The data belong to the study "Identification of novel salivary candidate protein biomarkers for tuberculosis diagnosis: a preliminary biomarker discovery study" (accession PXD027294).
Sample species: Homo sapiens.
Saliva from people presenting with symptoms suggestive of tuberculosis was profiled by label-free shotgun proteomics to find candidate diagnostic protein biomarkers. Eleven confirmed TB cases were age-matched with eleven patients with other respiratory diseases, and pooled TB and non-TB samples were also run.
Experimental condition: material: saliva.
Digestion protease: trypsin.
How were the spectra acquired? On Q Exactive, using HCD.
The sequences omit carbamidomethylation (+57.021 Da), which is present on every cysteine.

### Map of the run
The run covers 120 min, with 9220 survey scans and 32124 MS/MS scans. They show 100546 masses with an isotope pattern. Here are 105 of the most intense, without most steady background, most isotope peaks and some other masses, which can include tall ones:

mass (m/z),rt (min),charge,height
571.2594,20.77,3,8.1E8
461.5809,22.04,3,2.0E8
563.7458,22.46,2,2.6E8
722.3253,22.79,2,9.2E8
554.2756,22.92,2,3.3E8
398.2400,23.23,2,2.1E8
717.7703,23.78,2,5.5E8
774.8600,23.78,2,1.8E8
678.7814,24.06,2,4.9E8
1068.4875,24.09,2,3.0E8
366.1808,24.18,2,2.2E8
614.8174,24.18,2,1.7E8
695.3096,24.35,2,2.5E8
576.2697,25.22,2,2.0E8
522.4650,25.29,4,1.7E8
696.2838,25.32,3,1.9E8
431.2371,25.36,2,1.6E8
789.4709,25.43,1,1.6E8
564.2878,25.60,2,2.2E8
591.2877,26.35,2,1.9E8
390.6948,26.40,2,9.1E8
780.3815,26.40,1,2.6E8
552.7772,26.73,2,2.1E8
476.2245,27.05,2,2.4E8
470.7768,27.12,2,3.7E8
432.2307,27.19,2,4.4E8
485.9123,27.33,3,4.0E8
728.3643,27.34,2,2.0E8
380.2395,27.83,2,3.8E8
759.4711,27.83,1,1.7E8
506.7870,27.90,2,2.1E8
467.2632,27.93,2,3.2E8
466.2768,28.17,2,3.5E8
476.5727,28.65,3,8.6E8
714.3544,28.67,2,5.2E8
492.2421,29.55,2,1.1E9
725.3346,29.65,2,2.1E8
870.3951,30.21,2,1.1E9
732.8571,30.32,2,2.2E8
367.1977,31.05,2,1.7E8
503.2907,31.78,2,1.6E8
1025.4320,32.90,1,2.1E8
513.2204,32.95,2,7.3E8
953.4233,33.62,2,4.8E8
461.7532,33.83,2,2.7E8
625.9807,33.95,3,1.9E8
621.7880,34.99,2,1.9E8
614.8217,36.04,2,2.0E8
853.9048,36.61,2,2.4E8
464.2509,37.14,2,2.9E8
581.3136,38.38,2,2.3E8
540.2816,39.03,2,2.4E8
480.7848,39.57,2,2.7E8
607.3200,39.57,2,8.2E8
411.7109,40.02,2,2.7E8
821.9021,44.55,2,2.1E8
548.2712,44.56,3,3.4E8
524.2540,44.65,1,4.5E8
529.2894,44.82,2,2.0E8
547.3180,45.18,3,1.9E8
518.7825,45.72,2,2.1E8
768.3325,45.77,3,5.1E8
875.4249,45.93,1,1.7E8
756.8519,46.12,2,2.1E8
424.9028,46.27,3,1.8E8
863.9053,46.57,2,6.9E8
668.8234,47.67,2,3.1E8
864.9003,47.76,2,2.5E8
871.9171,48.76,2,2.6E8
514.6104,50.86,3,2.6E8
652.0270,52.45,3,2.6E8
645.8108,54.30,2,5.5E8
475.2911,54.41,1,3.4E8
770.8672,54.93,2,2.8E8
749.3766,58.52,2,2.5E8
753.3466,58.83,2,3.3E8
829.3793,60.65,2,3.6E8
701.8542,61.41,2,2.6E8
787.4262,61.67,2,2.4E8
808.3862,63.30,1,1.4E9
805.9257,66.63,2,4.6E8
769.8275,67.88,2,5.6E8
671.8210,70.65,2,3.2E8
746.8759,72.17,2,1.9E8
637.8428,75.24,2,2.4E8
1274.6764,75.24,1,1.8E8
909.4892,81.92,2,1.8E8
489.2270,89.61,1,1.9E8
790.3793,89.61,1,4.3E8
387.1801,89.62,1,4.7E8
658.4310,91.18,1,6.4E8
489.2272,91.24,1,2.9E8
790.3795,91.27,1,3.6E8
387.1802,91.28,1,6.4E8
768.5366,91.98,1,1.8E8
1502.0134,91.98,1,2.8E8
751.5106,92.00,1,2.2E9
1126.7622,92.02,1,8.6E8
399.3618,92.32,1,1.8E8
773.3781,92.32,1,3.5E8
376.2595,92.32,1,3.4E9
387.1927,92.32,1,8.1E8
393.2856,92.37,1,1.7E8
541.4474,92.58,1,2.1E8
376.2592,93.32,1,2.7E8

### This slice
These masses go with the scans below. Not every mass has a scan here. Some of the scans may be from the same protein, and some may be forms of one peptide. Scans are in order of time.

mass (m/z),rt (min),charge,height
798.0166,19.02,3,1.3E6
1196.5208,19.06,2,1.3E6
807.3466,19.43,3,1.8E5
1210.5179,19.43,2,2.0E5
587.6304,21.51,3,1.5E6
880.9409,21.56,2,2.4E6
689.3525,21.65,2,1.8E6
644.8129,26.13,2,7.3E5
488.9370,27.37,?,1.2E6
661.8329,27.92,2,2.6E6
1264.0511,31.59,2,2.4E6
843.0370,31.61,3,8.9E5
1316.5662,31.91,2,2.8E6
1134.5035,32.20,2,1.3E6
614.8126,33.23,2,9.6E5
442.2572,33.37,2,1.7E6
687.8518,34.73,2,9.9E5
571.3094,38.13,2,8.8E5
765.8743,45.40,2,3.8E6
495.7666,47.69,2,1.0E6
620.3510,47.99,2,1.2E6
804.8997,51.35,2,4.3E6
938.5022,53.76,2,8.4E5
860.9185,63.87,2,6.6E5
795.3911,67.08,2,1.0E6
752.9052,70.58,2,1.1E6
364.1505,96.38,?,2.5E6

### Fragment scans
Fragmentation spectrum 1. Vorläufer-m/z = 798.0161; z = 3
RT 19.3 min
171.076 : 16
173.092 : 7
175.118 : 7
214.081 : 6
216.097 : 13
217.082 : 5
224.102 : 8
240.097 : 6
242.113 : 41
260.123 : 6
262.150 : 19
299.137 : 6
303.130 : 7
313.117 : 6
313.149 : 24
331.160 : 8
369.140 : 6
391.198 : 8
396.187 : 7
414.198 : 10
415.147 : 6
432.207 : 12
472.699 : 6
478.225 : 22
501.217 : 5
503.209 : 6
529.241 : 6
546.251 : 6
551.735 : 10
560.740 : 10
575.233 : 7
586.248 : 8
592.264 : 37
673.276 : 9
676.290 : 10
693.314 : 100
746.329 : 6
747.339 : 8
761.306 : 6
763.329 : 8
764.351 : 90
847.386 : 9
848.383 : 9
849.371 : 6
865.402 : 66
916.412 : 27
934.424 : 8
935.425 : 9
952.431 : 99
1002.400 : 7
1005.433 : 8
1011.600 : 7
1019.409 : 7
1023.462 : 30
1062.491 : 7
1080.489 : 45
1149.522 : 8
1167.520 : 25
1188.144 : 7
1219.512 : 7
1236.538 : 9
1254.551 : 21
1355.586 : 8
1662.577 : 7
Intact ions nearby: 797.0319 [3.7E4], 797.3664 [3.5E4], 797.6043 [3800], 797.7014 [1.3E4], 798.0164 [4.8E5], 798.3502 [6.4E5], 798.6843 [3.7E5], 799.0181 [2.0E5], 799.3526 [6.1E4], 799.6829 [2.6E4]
Ranked matches:
  ASTATNSESSTTSSGASTATNSESR, very high
Ions assigned:
int. TA 173.09
y(1)+ 175.12
int. TN 216.10
int. SE 217.08
b(3)-H2O+ 242.11
b(3)+ 260.12
y(2)+ 262.15
int. TNS 303.13
b(4)-H2O+ 313.15
b(4)+ 331.16
b(5)-H2O+ 414.20
b(5)+ 432.21
y(4)+ 478.23
b(6)+ 546.25
y(5)+ 592.26
y(6)-NH3+ 676.29
y(6)+ 693.31
y(7)+ 764.35
y(8)-H2O+ 847.39
y(8)-H2O+ iso1 848.38
y(8)+ 865.40
y(9)-H2O+ 934.42
y(9)-H2O+ iso1 935.43
y(9)+ 952.43
y(10)+ 1023.46
y(11)+ 1080.49
y(12)+ 1167.52
y(13)-H2O+ 1236.54
y(13)+ 1254.55

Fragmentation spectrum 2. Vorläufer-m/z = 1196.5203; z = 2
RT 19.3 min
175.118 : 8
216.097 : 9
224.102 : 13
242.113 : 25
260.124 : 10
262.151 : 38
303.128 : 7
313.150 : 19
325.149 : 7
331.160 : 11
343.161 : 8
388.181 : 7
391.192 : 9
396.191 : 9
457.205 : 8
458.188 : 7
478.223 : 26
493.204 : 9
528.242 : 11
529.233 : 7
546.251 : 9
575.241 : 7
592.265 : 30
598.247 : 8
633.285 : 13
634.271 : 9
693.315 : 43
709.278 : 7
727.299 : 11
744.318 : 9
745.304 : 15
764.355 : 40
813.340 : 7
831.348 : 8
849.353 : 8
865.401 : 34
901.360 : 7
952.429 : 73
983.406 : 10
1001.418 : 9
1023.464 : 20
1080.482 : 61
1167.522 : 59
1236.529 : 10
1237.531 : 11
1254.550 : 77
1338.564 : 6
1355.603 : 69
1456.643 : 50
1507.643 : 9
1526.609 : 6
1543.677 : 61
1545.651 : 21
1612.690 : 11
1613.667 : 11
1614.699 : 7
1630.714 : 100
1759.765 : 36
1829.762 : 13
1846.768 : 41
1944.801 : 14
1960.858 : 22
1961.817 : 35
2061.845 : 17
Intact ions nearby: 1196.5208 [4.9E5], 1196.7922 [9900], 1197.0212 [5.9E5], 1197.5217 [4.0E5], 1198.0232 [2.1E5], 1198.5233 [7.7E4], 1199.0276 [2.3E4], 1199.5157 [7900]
The same neutral mass as scan 1, at another charge and at about the same time. Shared peaks include that scan's y(6)+, y(7)+, y(8)+, y(9)+, y(10)+, y(11)+, y(12)+ and y(13)+.
Ranked matches:
  ASTATNSESSTTSSGASTATNSESR, very high
Ions assigned:
y(1)+ 175.12
int. TN 216.10
b(3)-H2O+ 242.11
b(3)+ 260.12
y(2)+ 262.15
int. TNS 303.13
b(4)-H2O+ 313.15
b(4)+ 331.16
int. TATN 388.18
y(3)+ 391.19
y(4)+ 478.22
b(6)-H2O+ 528.24
b(6)+ 546.25
y(5)-NH3+ 575.24
y(5)+ 592.27
b(7)+ 633.29
y(6)+ 693.32
b(8)-H2O+ 744.32
b(8)-NH3+ 745.30
y(7)+ 764.36
b(9)-H2O+ 831.35
b(9)+ 849.35
y(8)+ 865.40
y(9)+ 952.43
y(10)+ 1023.46
y(11)+ 1080.48
y(12)+ 1167.52
y(13)-H2O+ 1236.53
y(13)-NH3+ 1237.53
y(13)+ 1254.55
y(14)-NH3+ 1338.56
y(14)+ 1355.60
y(15)+ 1456.64
y(16)+ 1543.68
y(17)-H2O+ 1612.69
y(17)-NH3+ 1613.67
y(17)+ 1630.71
y(18)+ 1759.77
y(19)-NH3+ 1829.76
y(19)+ 1846.77
y(21)+ 2061.85

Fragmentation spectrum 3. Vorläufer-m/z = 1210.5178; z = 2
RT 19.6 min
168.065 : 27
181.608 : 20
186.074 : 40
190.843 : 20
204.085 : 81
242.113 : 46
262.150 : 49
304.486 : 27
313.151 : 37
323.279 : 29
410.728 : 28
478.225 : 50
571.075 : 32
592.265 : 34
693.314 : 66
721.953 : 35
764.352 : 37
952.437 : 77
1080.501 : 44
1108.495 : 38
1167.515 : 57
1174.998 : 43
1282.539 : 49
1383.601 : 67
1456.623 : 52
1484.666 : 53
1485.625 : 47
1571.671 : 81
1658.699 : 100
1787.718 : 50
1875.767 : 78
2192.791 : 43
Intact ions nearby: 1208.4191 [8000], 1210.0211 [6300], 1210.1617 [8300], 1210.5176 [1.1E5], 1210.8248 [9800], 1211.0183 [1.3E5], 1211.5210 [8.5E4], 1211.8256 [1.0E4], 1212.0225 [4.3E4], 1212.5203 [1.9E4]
Relative to scan 1, the neutral mass is about 27.99 Da heavier. Recurring here: that scan's y(2)+, y(4)+, y(5)+, y(6)+, y(7)+, y(9)+, y(11)+ and y(12)+. Shifted by that mass: that scan's y(13)+ to 1282.54.
Ranked matches:
  ASTATNSESSTTS[Formyl]SGASTATNSESR, high
Ions assigned:
b(3)-H2O+ 242.11
y(2)+ 262.15
b(4)-H2O+ 313.15
y(4)+ 478.23
y(5)+ 592.27
y(6)+ 693.31
y(7)+ 764.35
y(9)+ 952.44
y(11)+ 1080.50
y(12)+ 1167.52
y(24)++ 1175.00
y(13)+ 1282.54
y(14)+ 1383.60
y(15)+ 1484.67
y(16)+ 1571.67
y(17)+ 1658.70
y(18)+ 1787.72

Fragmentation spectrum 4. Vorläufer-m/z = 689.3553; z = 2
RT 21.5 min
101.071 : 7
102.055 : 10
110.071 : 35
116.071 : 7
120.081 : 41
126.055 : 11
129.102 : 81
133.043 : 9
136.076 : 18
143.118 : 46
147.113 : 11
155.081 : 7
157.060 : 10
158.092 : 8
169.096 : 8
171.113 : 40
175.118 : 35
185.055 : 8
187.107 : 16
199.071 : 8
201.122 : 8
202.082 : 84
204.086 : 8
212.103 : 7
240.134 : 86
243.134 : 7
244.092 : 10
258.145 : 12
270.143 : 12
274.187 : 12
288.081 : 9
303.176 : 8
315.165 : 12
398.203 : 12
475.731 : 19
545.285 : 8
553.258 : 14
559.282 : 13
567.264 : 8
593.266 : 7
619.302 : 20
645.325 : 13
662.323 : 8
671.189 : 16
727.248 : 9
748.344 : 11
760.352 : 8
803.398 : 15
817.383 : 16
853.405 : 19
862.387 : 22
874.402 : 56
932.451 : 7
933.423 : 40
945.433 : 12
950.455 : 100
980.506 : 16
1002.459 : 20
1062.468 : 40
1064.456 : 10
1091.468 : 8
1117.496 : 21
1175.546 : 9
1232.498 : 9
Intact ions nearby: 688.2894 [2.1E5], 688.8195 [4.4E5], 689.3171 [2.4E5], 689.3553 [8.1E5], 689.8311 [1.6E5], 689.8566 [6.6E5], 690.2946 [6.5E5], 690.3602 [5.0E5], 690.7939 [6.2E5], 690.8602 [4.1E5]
Ranked matches:
  AVEKPPQTEHIE, moderate
Ions assigned:
imm. Q 101.07
imm. E 102.06
imm. H 110.07
a(2)+ 143.12
b(2)+ 171.11
y(2)-H2O+ 243.13
y(3)+ 398.20
y(8)++ 475.73
int. PPQTE 553.26
b(10)++ 559.28
int. PQTEH 593.27
y(11)-NH3++ 645.33
y(7)+ 853.41
y(8)-H2O+ 932.45
y(8)-NH3+ 933.42
y(8)+ 950.46
b(9)+ 980.51

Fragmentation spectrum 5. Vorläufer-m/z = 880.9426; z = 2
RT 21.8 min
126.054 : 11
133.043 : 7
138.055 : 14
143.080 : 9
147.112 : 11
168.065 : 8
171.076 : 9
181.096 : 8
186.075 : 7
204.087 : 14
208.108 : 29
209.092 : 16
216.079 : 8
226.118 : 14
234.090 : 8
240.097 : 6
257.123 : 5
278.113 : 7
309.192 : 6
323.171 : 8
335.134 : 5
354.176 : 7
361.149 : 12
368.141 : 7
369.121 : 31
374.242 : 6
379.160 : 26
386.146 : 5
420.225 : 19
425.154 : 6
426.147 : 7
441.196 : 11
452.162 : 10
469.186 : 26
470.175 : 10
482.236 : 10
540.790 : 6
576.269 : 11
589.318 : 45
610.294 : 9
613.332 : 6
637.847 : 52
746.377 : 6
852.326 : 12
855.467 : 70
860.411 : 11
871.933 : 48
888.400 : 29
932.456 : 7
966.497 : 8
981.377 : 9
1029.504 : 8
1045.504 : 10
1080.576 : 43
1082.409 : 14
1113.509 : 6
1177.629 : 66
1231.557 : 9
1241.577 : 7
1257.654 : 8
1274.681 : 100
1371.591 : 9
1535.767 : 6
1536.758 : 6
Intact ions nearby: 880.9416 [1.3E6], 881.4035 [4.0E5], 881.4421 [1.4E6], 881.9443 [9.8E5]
Ranked matches:
  QPCTPPPQPQQQQVK, very high
Ions assigned:
imm. C(cam) 133.04
y(1)+ 147.11
b(2)-H2O+ 208.11
b(2)-NH3+ 209.09
b(2)+ 226.12
int. QQ 257.12
int. PPQ 323.17
int. QPQ 354.18
b(3)-H2O+ 368.14
b(3)-NH3+ 369.12
y(3)+ 374.24
b(3)+ 386.15
int. PPPQ 420.23
b(4)-H2O+ 469.19
b(4)-NH3+ 470.18
int. QPQQ 482.24
y(9)++ 540.79
y(10)++ 589.32
int. PQQQQ 610.29
y(5)-NH3+ 613.33
y(11)++ 637.85
y(7)+ 855.47
p-H2O++ 871.93
b(8)-H2O+ 888.40
y(8)-NH3+ 966.50
y(9)+ 1080.58
b(10)-H2O+ 1113.51
y(10)+ 1177.63
b(11)-H2O+ 1241.58
y(11)-NH3+ 1257.65
y(11)+ 1274.68
y(13)+ 1535.77
y(13)+ iso1 1536.76

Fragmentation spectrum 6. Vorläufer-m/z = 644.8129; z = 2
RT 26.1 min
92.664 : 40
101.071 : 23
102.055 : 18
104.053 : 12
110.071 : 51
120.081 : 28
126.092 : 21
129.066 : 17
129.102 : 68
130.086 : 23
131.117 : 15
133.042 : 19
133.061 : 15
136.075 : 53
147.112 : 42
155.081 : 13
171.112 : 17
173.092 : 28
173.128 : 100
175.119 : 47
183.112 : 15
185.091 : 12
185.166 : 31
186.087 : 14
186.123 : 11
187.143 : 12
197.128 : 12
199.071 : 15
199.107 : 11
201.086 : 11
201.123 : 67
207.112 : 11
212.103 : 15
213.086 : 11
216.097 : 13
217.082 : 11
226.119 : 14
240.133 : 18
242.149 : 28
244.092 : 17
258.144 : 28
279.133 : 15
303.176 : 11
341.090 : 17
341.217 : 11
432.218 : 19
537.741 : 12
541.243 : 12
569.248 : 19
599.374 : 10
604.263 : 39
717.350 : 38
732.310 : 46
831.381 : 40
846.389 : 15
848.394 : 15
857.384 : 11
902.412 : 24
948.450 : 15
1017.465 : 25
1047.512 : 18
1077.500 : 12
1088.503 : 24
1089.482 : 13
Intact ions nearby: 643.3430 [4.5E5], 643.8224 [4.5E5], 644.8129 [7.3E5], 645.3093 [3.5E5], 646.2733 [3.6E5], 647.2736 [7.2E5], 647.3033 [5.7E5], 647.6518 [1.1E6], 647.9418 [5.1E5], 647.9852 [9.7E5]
Ranked matches:
  SLAGNELGDEGAR, very high
Ions assigned:
imm. E 102.06
a(2)+ 173.13
y(1)+ 175.12
b(2)-H2O+ 183.11
b(2)+ 201.12
int. LAG 242.15
y(3)+ 303.18
y(4)+ 432.22
y(6)+ 604.26
y(7)+ 717.35
y(8)+ 846.39
b(9)+ 857.38
y(10)+ 1017.47
y(11)+ 1088.50

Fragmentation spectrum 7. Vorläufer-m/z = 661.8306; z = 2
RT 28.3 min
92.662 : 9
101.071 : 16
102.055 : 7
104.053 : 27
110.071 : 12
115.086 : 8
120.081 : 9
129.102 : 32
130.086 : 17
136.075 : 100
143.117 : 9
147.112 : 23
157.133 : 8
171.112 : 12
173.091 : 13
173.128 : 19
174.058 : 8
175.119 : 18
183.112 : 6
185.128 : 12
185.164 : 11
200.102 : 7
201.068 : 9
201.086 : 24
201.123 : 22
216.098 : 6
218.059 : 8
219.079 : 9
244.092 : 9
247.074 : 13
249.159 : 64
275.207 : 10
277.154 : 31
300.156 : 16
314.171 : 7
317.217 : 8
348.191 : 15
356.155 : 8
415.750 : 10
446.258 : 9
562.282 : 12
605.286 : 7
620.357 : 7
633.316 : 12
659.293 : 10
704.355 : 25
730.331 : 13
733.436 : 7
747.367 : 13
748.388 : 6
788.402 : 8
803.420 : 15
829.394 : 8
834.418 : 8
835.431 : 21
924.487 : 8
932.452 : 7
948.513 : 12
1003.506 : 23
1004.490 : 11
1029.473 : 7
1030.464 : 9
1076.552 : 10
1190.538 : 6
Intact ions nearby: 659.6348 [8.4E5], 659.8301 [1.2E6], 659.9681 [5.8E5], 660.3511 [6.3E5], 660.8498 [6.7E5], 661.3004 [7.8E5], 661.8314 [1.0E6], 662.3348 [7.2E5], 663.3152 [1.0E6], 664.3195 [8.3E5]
Ranked matches: no reliable match

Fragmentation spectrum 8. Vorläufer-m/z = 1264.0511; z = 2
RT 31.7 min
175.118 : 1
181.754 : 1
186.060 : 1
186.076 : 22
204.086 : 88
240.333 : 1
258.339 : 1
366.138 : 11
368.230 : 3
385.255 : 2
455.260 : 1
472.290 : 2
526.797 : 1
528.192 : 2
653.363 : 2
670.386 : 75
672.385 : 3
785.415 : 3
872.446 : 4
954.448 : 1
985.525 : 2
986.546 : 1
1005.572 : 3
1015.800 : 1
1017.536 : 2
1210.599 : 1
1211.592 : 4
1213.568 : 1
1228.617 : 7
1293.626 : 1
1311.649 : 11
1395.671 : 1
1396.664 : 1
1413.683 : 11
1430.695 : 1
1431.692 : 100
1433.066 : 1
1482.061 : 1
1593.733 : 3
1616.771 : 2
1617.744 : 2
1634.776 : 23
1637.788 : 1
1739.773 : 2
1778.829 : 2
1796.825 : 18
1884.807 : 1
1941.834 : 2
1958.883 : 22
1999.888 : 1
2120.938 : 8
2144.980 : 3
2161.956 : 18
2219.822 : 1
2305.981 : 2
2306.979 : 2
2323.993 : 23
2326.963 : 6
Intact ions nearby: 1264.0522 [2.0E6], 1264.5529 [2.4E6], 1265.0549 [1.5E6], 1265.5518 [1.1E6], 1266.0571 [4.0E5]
Ranked matches:
  EN[Glycan:HexNAc4Hex3]ISDPTSPLR, high
Ions assigned:
y(1)+ 175.12
HexNAc-H2O oxonium 186.08
HexNAc oxonium 204.09
HexHexNAc oxonium 366.14
y(3)-NH3+ 368.23
y(3)+ 385.26
y(4)-NH3+ 455.26
y(4)+ 472.29
Hex2HexNAc oxonium 528.19
y(6)-NH3+ 653.36
y(6)+ 670.39
y(7)+ 785.42
y(8)+ 872.45
y(9)+ 985.53
Y0+ 1228.62
Y1+ 1431.69
Y2+ 1634.78
Y3+ 1796.83
Y4+ 1958.88
Y5+ 2120.94

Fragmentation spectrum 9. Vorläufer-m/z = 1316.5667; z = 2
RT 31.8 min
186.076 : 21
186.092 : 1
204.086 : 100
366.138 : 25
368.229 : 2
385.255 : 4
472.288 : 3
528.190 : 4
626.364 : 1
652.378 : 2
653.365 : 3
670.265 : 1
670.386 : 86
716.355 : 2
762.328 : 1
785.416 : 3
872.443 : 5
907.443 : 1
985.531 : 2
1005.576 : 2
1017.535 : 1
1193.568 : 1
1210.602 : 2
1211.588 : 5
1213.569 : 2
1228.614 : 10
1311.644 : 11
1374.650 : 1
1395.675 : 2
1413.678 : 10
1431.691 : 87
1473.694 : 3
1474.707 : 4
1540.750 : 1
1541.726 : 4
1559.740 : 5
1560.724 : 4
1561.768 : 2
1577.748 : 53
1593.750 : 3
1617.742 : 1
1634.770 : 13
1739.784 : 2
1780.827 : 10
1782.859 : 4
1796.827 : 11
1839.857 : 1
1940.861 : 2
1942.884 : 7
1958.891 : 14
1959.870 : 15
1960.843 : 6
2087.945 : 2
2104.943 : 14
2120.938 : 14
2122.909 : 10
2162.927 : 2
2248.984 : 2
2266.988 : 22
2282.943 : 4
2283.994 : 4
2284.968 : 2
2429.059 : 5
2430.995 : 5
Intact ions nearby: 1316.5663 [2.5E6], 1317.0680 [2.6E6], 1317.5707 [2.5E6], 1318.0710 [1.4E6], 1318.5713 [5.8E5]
Ranked matches:
  EN[Glycan:HexNAc3Hex4Fuc1]ISDPTSPLR, high
Ions assigned:
HexNAc-H2O oxonium 186.08
HexNAc oxonium 204.09
HexHexNAc oxonium 366.14
y(3)-NH3+ 368.23
y(3)+ 385.26
y(4)+ 472.29
Hex2HexNAc oxonium 528.19
y(6)-H2O+ 652.38
y(6)-NH3+ 653.37
y(6)+ 670.39
Y1++ 716.36
y(7)+ 785.42
y(8)+ 872.44
y(9)+ 985.53
Y0+ 1228.61
Y1+ 1431.69
Y1+Fuc+ 1577.75
Y2+ 1634.77
Y2+Fuc+ 1780.83
Y3+ 1796.83
Y4+ 1958.89
Y5+ 2120.94

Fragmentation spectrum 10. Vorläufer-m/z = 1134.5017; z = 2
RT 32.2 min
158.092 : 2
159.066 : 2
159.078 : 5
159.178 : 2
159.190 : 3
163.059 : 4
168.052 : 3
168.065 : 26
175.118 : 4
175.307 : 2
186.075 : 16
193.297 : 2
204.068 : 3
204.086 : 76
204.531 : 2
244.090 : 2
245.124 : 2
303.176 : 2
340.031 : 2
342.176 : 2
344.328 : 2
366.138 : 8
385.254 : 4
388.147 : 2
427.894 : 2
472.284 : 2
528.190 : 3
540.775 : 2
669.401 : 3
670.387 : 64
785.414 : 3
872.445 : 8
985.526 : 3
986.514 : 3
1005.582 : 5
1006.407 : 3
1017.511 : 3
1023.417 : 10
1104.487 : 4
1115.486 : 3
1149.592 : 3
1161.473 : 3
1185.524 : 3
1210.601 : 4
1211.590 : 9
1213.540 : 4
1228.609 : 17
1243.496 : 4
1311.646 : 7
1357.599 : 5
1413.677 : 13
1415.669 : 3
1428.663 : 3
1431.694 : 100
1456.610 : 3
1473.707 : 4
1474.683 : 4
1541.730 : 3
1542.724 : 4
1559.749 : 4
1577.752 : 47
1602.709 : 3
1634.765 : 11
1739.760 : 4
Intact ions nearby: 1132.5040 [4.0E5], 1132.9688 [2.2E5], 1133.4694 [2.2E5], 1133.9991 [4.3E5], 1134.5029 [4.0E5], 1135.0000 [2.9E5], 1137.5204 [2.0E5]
Ranked matches:
  EN[Glycan:HexNAc2Hex3Fuc1]ISDPTSPLR selected as M+1, high
Ions assigned:
y(1)-NH3+ 158.09
HexNAc-2H2O oxonium 168.07
y(1)+ 175.12
HexNAc-H2O oxonium 186.08
HexNAc oxonium 204.09
b(2)+ 244.09
HexHexNAc oxonium 366.14
y(3)+ 385.25
y(4)+ 472.28
Hex2HexNAc oxonium 528.19
y(6)+ 670.39
y(7)+ 785.41
y(8)+ 872.45
y(9)+ 985.53
Y0+ 1228.61
Y1+ 1431.69
Y1+Fuc+ 1577.75
Y2+ 1634.77

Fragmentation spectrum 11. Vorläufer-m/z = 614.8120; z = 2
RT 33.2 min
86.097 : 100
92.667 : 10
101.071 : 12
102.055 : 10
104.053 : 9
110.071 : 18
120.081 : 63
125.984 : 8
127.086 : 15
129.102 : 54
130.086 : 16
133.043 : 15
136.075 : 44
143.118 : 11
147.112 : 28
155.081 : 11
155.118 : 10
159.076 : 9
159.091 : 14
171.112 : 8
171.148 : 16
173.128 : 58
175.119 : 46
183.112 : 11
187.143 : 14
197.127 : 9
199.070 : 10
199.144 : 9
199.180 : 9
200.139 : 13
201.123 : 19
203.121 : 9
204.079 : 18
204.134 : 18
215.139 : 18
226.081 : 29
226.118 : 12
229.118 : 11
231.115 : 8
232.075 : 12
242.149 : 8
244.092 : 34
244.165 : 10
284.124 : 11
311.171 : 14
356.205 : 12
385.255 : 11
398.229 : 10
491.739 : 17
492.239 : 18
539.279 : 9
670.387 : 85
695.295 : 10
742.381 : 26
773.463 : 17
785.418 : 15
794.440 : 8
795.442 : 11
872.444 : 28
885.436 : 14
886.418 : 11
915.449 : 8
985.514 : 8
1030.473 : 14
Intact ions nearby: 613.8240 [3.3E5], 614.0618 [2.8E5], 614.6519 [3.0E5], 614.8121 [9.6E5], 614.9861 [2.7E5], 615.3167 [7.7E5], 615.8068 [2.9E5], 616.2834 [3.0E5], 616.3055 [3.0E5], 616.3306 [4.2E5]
Ranked matches:
  ENISDPTSPLR, very high
Ions assigned:
imm. L/I 86.10
a(1)+ 102.06
y(1)+ 175.12
b(2)-H2O+ 226.08
b(2)+ 244.09
y(3)+ 385.26
y(6)+ 670.39
y(7)+ 785.42
y(8)+ 872.44

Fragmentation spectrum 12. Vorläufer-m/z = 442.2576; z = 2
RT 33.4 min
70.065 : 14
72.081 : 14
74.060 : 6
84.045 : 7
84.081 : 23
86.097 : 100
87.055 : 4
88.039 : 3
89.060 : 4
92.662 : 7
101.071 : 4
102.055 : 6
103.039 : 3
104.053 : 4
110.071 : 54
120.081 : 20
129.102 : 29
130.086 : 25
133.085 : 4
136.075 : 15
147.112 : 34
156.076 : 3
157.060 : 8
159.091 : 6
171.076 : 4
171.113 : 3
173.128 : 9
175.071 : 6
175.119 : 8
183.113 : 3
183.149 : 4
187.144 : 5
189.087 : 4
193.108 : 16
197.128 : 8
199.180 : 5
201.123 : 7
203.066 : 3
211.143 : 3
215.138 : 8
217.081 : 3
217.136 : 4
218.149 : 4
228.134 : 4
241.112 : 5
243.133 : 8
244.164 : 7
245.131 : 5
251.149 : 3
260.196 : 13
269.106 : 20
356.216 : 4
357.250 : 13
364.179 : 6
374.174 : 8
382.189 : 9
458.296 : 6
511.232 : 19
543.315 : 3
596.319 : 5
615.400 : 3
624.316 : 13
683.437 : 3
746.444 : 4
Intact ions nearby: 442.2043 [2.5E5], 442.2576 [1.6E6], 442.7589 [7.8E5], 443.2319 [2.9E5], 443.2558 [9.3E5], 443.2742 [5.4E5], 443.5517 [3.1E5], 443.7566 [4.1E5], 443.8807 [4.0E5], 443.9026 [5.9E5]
Ranked matches:
  MLHELIK, high
Ions assigned:
imm. E-H2O 84.05
imm. K-NH3 84.08
imm. L/I 86.10
imm. E 102.06
imm. M 104.05
imm. H 110.07
y(1)-H2O+ 129.10
y(1)-NH3+ 130.09
y(1)+ 147.11
int. EL-CO 215.14
a(2)+ 217.14
int. EL 243.13
b(2)+ 245.13
int. LH 251.15
y(2)+ 260.20
int. ELI 356.22
b(3)-H2O+ 364.18
b(3)+ 382.19
b(4)+ 511.23
a(5)+ 596.32
b(5)+ 624.32

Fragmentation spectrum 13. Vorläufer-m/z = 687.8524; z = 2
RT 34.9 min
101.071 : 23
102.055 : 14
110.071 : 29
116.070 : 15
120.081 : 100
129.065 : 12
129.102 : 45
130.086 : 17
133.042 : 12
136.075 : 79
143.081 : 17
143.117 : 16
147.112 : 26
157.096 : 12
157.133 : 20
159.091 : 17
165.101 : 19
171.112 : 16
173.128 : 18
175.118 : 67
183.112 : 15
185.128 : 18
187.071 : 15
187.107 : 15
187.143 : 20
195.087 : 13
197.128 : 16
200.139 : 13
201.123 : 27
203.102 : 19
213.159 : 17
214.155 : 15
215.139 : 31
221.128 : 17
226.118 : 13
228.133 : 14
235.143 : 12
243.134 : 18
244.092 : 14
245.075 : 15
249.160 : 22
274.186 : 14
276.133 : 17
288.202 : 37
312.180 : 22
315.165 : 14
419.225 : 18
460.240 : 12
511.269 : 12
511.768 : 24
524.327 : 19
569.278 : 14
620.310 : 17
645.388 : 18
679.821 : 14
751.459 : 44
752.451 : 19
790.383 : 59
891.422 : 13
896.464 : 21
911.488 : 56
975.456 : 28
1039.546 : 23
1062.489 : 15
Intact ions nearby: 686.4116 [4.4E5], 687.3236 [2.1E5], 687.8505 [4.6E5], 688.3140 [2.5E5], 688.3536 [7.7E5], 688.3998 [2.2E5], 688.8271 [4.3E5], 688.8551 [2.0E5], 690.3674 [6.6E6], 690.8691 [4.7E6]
Ranked matches:
  STFQCGGILVHR, very high
Ions assigned:
imm. Q 101.07
imm. H 110.07
imm. F 120.08
imm. C(cam) 133.04
y(1)+ 175.12
int. GGI 228.13
y(2)+ 312.18
y(9)-NH3++ 511.77
y(4)+ 524.33
y(7)+ 751.46
y(8)+ 911.49
y(9)+ 1039.55

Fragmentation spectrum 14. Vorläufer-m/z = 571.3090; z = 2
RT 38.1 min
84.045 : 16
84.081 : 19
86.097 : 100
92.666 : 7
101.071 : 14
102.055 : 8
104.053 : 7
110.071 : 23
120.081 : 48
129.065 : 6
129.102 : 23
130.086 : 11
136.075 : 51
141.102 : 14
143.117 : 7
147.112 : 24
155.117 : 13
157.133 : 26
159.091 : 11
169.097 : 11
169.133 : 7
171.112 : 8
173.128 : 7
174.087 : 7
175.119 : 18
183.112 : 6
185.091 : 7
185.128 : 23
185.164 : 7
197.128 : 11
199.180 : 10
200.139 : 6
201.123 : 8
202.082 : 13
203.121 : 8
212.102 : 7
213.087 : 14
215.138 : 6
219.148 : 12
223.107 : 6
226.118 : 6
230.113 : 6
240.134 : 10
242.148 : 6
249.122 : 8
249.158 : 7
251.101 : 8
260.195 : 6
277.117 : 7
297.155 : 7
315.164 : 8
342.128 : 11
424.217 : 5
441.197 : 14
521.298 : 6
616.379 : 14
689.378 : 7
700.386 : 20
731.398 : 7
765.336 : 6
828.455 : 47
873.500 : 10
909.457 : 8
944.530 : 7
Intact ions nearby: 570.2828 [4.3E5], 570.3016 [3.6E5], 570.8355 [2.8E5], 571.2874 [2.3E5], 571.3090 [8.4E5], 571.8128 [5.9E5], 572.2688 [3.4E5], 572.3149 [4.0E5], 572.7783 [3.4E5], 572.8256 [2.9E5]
Ranked matches:
  QEAIPDEVIK, high
Ions assigned:
imm. E-H2O 84.05
imm. K-NH3 84.08
imm. L/I 86.10
a(1)+ 101.07
imm. E 102.06
y(1)-H2O+ 129.10
y(1)-NH3+ 130.09
y(1)+ 147.11
a(2)+ 230.11
y(2)+ 260.20
int. PDE 342.13
b(4)-H2O+ 424.22
int. PDEV 441.20
y(6)+ 700.39
b(7)-H2O+ 765.34

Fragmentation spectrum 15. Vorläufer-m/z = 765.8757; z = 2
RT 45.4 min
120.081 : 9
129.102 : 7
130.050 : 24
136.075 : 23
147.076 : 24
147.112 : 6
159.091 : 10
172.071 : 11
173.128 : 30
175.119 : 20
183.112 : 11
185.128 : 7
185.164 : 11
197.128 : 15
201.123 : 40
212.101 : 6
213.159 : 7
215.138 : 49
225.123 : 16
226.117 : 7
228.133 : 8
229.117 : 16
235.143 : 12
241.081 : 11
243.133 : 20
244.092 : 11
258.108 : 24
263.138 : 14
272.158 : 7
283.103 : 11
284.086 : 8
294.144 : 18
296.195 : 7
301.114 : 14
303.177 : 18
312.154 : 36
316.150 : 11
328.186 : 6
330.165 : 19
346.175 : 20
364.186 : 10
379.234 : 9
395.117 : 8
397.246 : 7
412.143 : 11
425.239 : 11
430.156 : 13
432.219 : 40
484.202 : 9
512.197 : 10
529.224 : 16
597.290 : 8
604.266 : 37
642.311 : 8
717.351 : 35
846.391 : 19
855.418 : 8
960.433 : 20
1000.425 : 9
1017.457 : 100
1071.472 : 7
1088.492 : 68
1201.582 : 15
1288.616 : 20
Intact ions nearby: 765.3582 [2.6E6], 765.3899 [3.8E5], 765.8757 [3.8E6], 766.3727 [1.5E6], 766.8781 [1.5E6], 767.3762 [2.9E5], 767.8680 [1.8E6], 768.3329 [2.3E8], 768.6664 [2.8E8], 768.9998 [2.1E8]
Relative to scan 6, the neutral mass is about 242.13 Da heavier. The peaks in common include that scan's y(1)+, y(3)+, y(4)+, y(6)+, y(7)+, y(8)+, y(10)+ and y(11)+.
Ranked matches:
  ELSLAGNELGDEGAR, very high
Ions assigned:
int. GN 172.07
int. LS-CO 173.13
y(1)+ 175.12
int. LS-H2O 183.11
int. LA 185.13
int. LS 201.12
a(2)+ 215.14
b(2)-H2O+ 225.12
b(2)+ 243.13
int. NE 244.09
int. EGA 258.11
int. SLA 272.16
int. GNE-H2O 283.10
int. GNE 301.11
y(3)+ 303.18
b(3)-H2O+ 312.15
b(3)+ 330.17
b(4)-H2O+ 425.24
y(4)+ 432.22
y(6)+ 604.27
y(7)+ 717.35
y(8)+ 846.39
y(9)+ 960.43
y(10)-NH3+ 1000.43
y(10)+ 1017.46
y(11)-NH3+ 1071.47
y(11)+ 1088.49
y(12)+ 1201.58
y(13)+ 1288.62

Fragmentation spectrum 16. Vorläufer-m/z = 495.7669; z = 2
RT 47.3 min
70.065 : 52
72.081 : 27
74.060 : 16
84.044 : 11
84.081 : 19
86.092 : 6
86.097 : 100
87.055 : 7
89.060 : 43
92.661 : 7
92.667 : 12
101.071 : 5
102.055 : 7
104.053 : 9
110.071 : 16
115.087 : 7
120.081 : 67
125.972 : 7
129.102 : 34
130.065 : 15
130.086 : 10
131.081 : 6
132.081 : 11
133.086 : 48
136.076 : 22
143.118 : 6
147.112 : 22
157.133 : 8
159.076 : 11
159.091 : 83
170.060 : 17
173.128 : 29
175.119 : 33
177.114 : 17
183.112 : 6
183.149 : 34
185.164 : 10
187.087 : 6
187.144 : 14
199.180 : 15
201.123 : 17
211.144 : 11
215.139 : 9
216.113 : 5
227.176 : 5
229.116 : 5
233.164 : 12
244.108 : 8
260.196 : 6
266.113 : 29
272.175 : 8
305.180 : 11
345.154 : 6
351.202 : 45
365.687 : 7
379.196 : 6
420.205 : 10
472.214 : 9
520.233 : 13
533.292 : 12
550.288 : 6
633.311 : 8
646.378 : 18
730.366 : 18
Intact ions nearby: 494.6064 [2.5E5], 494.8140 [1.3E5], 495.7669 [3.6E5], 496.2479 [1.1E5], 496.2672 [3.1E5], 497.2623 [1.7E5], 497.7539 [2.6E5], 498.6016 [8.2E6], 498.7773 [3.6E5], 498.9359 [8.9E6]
Ranked matches:
  TGWLLDGTK, high
Ions assigned:
a(1)+ 74.06
imm. K-NH3 84.08
imm. L/I 86.10
y(1)-H2O+ 129.10
y(1)-NH3+ 130.09
a(2)+ 131.08
y(1)+ 147.11
b(2)+ 159.08
imm. W 159.09
y(3)+ 305.18
b(3)+ 345.15
y(4)+ 420.21
y(5)+ 533.29
y(6)+ 646.38

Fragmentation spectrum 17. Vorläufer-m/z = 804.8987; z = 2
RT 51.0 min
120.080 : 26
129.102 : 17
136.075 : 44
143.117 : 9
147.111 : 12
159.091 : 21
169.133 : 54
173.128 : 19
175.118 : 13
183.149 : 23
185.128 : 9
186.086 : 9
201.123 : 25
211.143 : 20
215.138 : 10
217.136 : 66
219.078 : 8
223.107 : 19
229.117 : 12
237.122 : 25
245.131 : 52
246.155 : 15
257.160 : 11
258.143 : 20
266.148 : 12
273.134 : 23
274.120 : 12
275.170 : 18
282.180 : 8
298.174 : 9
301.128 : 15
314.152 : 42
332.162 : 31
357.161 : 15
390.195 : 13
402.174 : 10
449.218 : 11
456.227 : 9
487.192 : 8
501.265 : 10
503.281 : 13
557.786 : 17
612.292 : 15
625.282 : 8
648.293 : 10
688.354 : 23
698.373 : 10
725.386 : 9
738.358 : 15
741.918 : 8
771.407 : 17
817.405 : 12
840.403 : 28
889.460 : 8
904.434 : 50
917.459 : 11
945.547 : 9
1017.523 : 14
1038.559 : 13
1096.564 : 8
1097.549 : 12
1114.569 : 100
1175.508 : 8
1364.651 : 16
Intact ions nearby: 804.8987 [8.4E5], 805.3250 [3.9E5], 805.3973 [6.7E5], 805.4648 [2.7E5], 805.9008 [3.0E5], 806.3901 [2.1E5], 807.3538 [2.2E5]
Ranked matches:
  LMSYPLSEGQLDQK, very high
Ions assigned:
y(1)-H2O+ 129.10
imm. Y 136.08
y(1)+ 147.11
int. LS-CO 173.13
int. PL-CO 183.15
int. GQ 186.09
int. LS 201.12
int. PL 211.14
a(2)+ 217.14
int. MS 219.08
int. LD 229.12
b(2)+ 245.13
y(2)-H2O+ 257.16
y(2)-NH3+ 258.14
y(2)+ 275.17
int. PLS 298.17
b(3)-H2O+ 314.15
b(3)+ 332.16
y(3)+ 390.20
y(4)+ 503.28
y(10)++ 557.79
int. PLSEGQ 612.29
y(6)+ 688.35
y(7)+ 817.41
y(8)+ 904.43
y(9)+ 1017.52
y(10)-H2O+ 1096.56
y(10)-NH3+ 1097.55
y(10)+ 1114.57
y(12)+ 1364.65

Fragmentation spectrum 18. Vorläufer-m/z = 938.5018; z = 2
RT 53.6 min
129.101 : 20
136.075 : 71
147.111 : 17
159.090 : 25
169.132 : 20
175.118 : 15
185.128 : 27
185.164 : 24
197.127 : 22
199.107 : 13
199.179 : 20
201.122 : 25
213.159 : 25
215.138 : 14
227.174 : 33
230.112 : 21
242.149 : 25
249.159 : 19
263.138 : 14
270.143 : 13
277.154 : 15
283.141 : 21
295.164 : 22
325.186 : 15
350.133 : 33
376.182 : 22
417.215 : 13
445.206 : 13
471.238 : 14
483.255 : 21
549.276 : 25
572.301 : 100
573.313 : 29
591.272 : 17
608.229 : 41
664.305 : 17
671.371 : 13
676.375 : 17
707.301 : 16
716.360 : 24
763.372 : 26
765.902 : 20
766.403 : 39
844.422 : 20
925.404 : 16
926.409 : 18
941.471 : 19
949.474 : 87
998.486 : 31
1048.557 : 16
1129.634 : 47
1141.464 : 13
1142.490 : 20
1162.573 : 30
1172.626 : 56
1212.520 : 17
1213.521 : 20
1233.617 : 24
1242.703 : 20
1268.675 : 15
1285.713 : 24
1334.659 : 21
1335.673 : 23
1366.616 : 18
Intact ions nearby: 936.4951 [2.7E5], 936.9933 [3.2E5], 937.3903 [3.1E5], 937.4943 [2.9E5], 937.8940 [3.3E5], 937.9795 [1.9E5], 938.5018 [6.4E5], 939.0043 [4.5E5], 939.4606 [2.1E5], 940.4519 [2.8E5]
Ranked matches:
  EGYLQIGANTQAAQK[Carbamyl]LK, very low
  EGYLQIGANTQAAQKLK[Carbamyl], very low
The doubt is over which residue is modified.
Ions assigned (top candidate):
y(1)-H2O+ 129.10
imm. Y 136.08
y(1)+ 147.11
b(3)+ 350.13
b(4)-H2O+ 445.21
b(5)+ 591.27
y(11)+ 1172.63
y(12)-NH3+ 1268.68
y(12)+ 1285.71

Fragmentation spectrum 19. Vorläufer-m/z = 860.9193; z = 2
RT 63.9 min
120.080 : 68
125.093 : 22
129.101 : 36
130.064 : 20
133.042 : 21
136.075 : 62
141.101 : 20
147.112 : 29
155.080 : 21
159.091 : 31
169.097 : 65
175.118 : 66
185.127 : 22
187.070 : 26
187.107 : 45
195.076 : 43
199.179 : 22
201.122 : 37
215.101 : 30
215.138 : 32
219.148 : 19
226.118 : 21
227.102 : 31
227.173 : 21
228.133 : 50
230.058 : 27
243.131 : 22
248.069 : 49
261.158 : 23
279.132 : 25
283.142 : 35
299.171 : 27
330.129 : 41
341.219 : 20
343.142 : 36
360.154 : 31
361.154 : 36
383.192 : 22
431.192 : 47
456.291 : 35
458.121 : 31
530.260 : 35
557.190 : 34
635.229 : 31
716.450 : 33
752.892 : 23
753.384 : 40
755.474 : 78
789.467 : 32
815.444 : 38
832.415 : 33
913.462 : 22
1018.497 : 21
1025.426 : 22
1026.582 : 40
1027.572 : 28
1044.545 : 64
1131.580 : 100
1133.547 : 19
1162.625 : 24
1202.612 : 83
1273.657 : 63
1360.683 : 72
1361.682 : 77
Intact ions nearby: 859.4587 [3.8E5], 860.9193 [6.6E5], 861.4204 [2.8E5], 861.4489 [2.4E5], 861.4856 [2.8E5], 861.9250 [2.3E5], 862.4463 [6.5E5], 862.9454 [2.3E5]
Ranked matches:
  CSLSAASCEPLASVLR, very high
Ions assigned:
a(1)+ 133.04
y(1)+ 175.12
b(2)-H2O+ 230.06
b(2)+ 248.07
b(3)-H2O+ 343.14
b(3)+ 361.15
y(4)-H2O+ 456.29
y(7)+ 755.47
y(9)+ 1044.55
y(10)+ 1131.58
y(11)+ 1202.61
y(12)+ 1273.66
y(13)+ 1360.68
y(13)+ iso1 1361.68

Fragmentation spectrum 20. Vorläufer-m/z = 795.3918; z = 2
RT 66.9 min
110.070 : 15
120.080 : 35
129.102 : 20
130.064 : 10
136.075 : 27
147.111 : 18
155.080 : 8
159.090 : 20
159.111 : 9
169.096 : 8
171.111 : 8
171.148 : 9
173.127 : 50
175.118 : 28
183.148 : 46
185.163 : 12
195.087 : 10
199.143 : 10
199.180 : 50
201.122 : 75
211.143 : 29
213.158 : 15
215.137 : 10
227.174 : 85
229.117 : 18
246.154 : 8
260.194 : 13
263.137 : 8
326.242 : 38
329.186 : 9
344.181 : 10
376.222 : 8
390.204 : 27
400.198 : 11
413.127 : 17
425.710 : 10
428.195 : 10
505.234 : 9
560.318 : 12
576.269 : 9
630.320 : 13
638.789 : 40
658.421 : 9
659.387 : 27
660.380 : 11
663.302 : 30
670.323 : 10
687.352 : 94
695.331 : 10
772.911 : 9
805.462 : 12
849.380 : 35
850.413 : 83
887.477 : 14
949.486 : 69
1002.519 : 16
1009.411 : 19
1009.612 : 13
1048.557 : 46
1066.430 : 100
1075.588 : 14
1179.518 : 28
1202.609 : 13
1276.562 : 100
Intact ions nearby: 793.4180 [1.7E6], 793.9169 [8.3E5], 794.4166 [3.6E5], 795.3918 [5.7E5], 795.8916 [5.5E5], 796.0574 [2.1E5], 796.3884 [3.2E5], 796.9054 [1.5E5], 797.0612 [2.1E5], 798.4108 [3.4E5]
Ranked matches:
  SLLPLGCWSADSQR, very high
Ions assigned:
imm. W 159.09
a(2)+ 173.13
y(1)+ 175.12
b(2)+ 201.12
y(3)+ 390.20
int. PLGC 428.20
y(4)+ 505.23
y(5)+ 576.27
y(11)++ 638.79
y(6)+ 663.30
y(12)++ 695.33
y(7)+ 849.38
y(8)+ 1009.41
y(9)+ 1066.43
y(10)+ 1179.52
y(11)+ 1276.56

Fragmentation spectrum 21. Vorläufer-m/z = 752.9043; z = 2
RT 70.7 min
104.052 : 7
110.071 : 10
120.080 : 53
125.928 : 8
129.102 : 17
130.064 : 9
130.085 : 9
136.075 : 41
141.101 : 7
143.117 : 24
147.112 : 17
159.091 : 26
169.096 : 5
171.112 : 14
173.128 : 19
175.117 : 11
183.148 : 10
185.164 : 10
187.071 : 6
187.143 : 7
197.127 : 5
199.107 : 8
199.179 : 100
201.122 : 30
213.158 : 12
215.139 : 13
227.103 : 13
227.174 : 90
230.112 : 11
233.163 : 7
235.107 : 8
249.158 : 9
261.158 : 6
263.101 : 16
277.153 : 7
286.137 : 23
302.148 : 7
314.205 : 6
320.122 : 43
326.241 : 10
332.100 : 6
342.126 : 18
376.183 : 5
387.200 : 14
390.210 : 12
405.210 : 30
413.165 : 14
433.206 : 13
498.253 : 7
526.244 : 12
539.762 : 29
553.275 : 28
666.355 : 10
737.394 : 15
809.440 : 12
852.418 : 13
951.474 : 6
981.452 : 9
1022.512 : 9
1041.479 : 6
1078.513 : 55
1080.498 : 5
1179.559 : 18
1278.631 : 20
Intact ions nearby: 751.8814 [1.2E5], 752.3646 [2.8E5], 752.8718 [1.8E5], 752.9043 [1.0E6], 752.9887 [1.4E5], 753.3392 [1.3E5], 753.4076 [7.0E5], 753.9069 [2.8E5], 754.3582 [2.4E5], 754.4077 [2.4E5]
Ranked matches:
  IIVTPEDALYGWK, very high
Ions assigned:
y(1)-H2O+ 129.10
y(1)-NH3+ 130.09
imm. Y 136.08
y(1)+ 147.11
imm. W 159.09
int. TP-CO 171.11
int. VT-CO 173.13
int. IV-CO 185.16
int. DA 187.07
int. TP 199.11
a(2)+ 199.18
int. VT 201.12
int. IV 213.16
int. PE 227.10
b(2)+ 227.17
int. LY-CO 249.16
int. LY 277.15
int. IVT 314.21
b(3)+ 326.24
int. PED 342.13
y(3)+ 390.21
int. ALYG 405.21
int. PEDA 413.17
int. PEDAL 526.24
y(9)++ 539.76
y(4)+ 553.28
y(5)+ 666.36
y(6)+ 737.39
y(7)+ 852.42
y(8)+ 981.45
y(9)+ 1078.51
y(10)+ 1179.56
y(11)+ 1278.63

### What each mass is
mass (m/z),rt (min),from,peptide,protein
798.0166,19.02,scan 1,ASTATNSESSTTSSGASTATNSESR,MUC21
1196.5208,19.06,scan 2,ASTATNSESSTTSSGASTATNSESR,MUC21
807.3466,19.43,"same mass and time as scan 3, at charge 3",ASTATNSESSTTS[Formyl]SGASTATNSESR,MUC21
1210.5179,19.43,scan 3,ASTATNSESSTTS[Formyl]SGASTATNSESR,MUC21
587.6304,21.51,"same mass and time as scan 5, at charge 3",QPCTPPPQPQQQQVK,SPRR1A
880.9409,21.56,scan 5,QPCTPPPQPQQQQVK,SPRR1A
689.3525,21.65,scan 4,AVEKPPQTEHIE (uncertain),"CES1, if the peptide is right"
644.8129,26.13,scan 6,SLAGNELGDEGAR,RNH1
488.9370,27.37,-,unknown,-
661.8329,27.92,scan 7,unknown,-
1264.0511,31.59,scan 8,EN[Glycan:HexNAc4Hex3]ISDPTSPLR,JCHAIN
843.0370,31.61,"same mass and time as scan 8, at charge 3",EN[Glycan:HexNAc4Hex3]ISDPTSPLR,JCHAIN
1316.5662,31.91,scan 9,EN[Glycan:HexNAc3Hex4Fuc1]ISDPTSPLR,JCHAIN
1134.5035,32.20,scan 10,EN[Glycan:HexNAc2Hex3Fuc1]ISDPTSPLR selected as M+1,JCHAIN
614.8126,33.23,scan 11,ENISDPTSPLR,JCHAIN
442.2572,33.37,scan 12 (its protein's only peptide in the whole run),MLHELIK,UPP1 (or a close relative) (rests on one peptide)
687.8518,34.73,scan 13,STFQCGGILVHR,KLK1
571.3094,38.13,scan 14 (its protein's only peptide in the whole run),QEAIPDEVIK,IDE (rests on one peptide)
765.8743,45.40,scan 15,ELSLAGNELGDEGAR,RNH1
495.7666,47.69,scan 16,TGWLLDGTK,FKBP4
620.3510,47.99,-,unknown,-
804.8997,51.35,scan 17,LMSYPLSEGQLDQK,CES1
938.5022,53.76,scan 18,EGYLQIGANTQAAQK[Carbamyl]LK (only a guess),"CES1, if the peptide is right"
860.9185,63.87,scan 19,CSLSAASCEPLASVLR,RNH1
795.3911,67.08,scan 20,SLLPLGCWSADSQR,APEH
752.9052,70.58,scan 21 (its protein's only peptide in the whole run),IIVTPEDALYGWK,VNN2 (rests on one peptide)
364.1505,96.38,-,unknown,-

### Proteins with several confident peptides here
- Scans 6, 15 and 19: 3 peptides of Ribonuclease inhibitor (RNH1, P13489). These scans cover residues 152-167 and 288-302 of its 461 residues.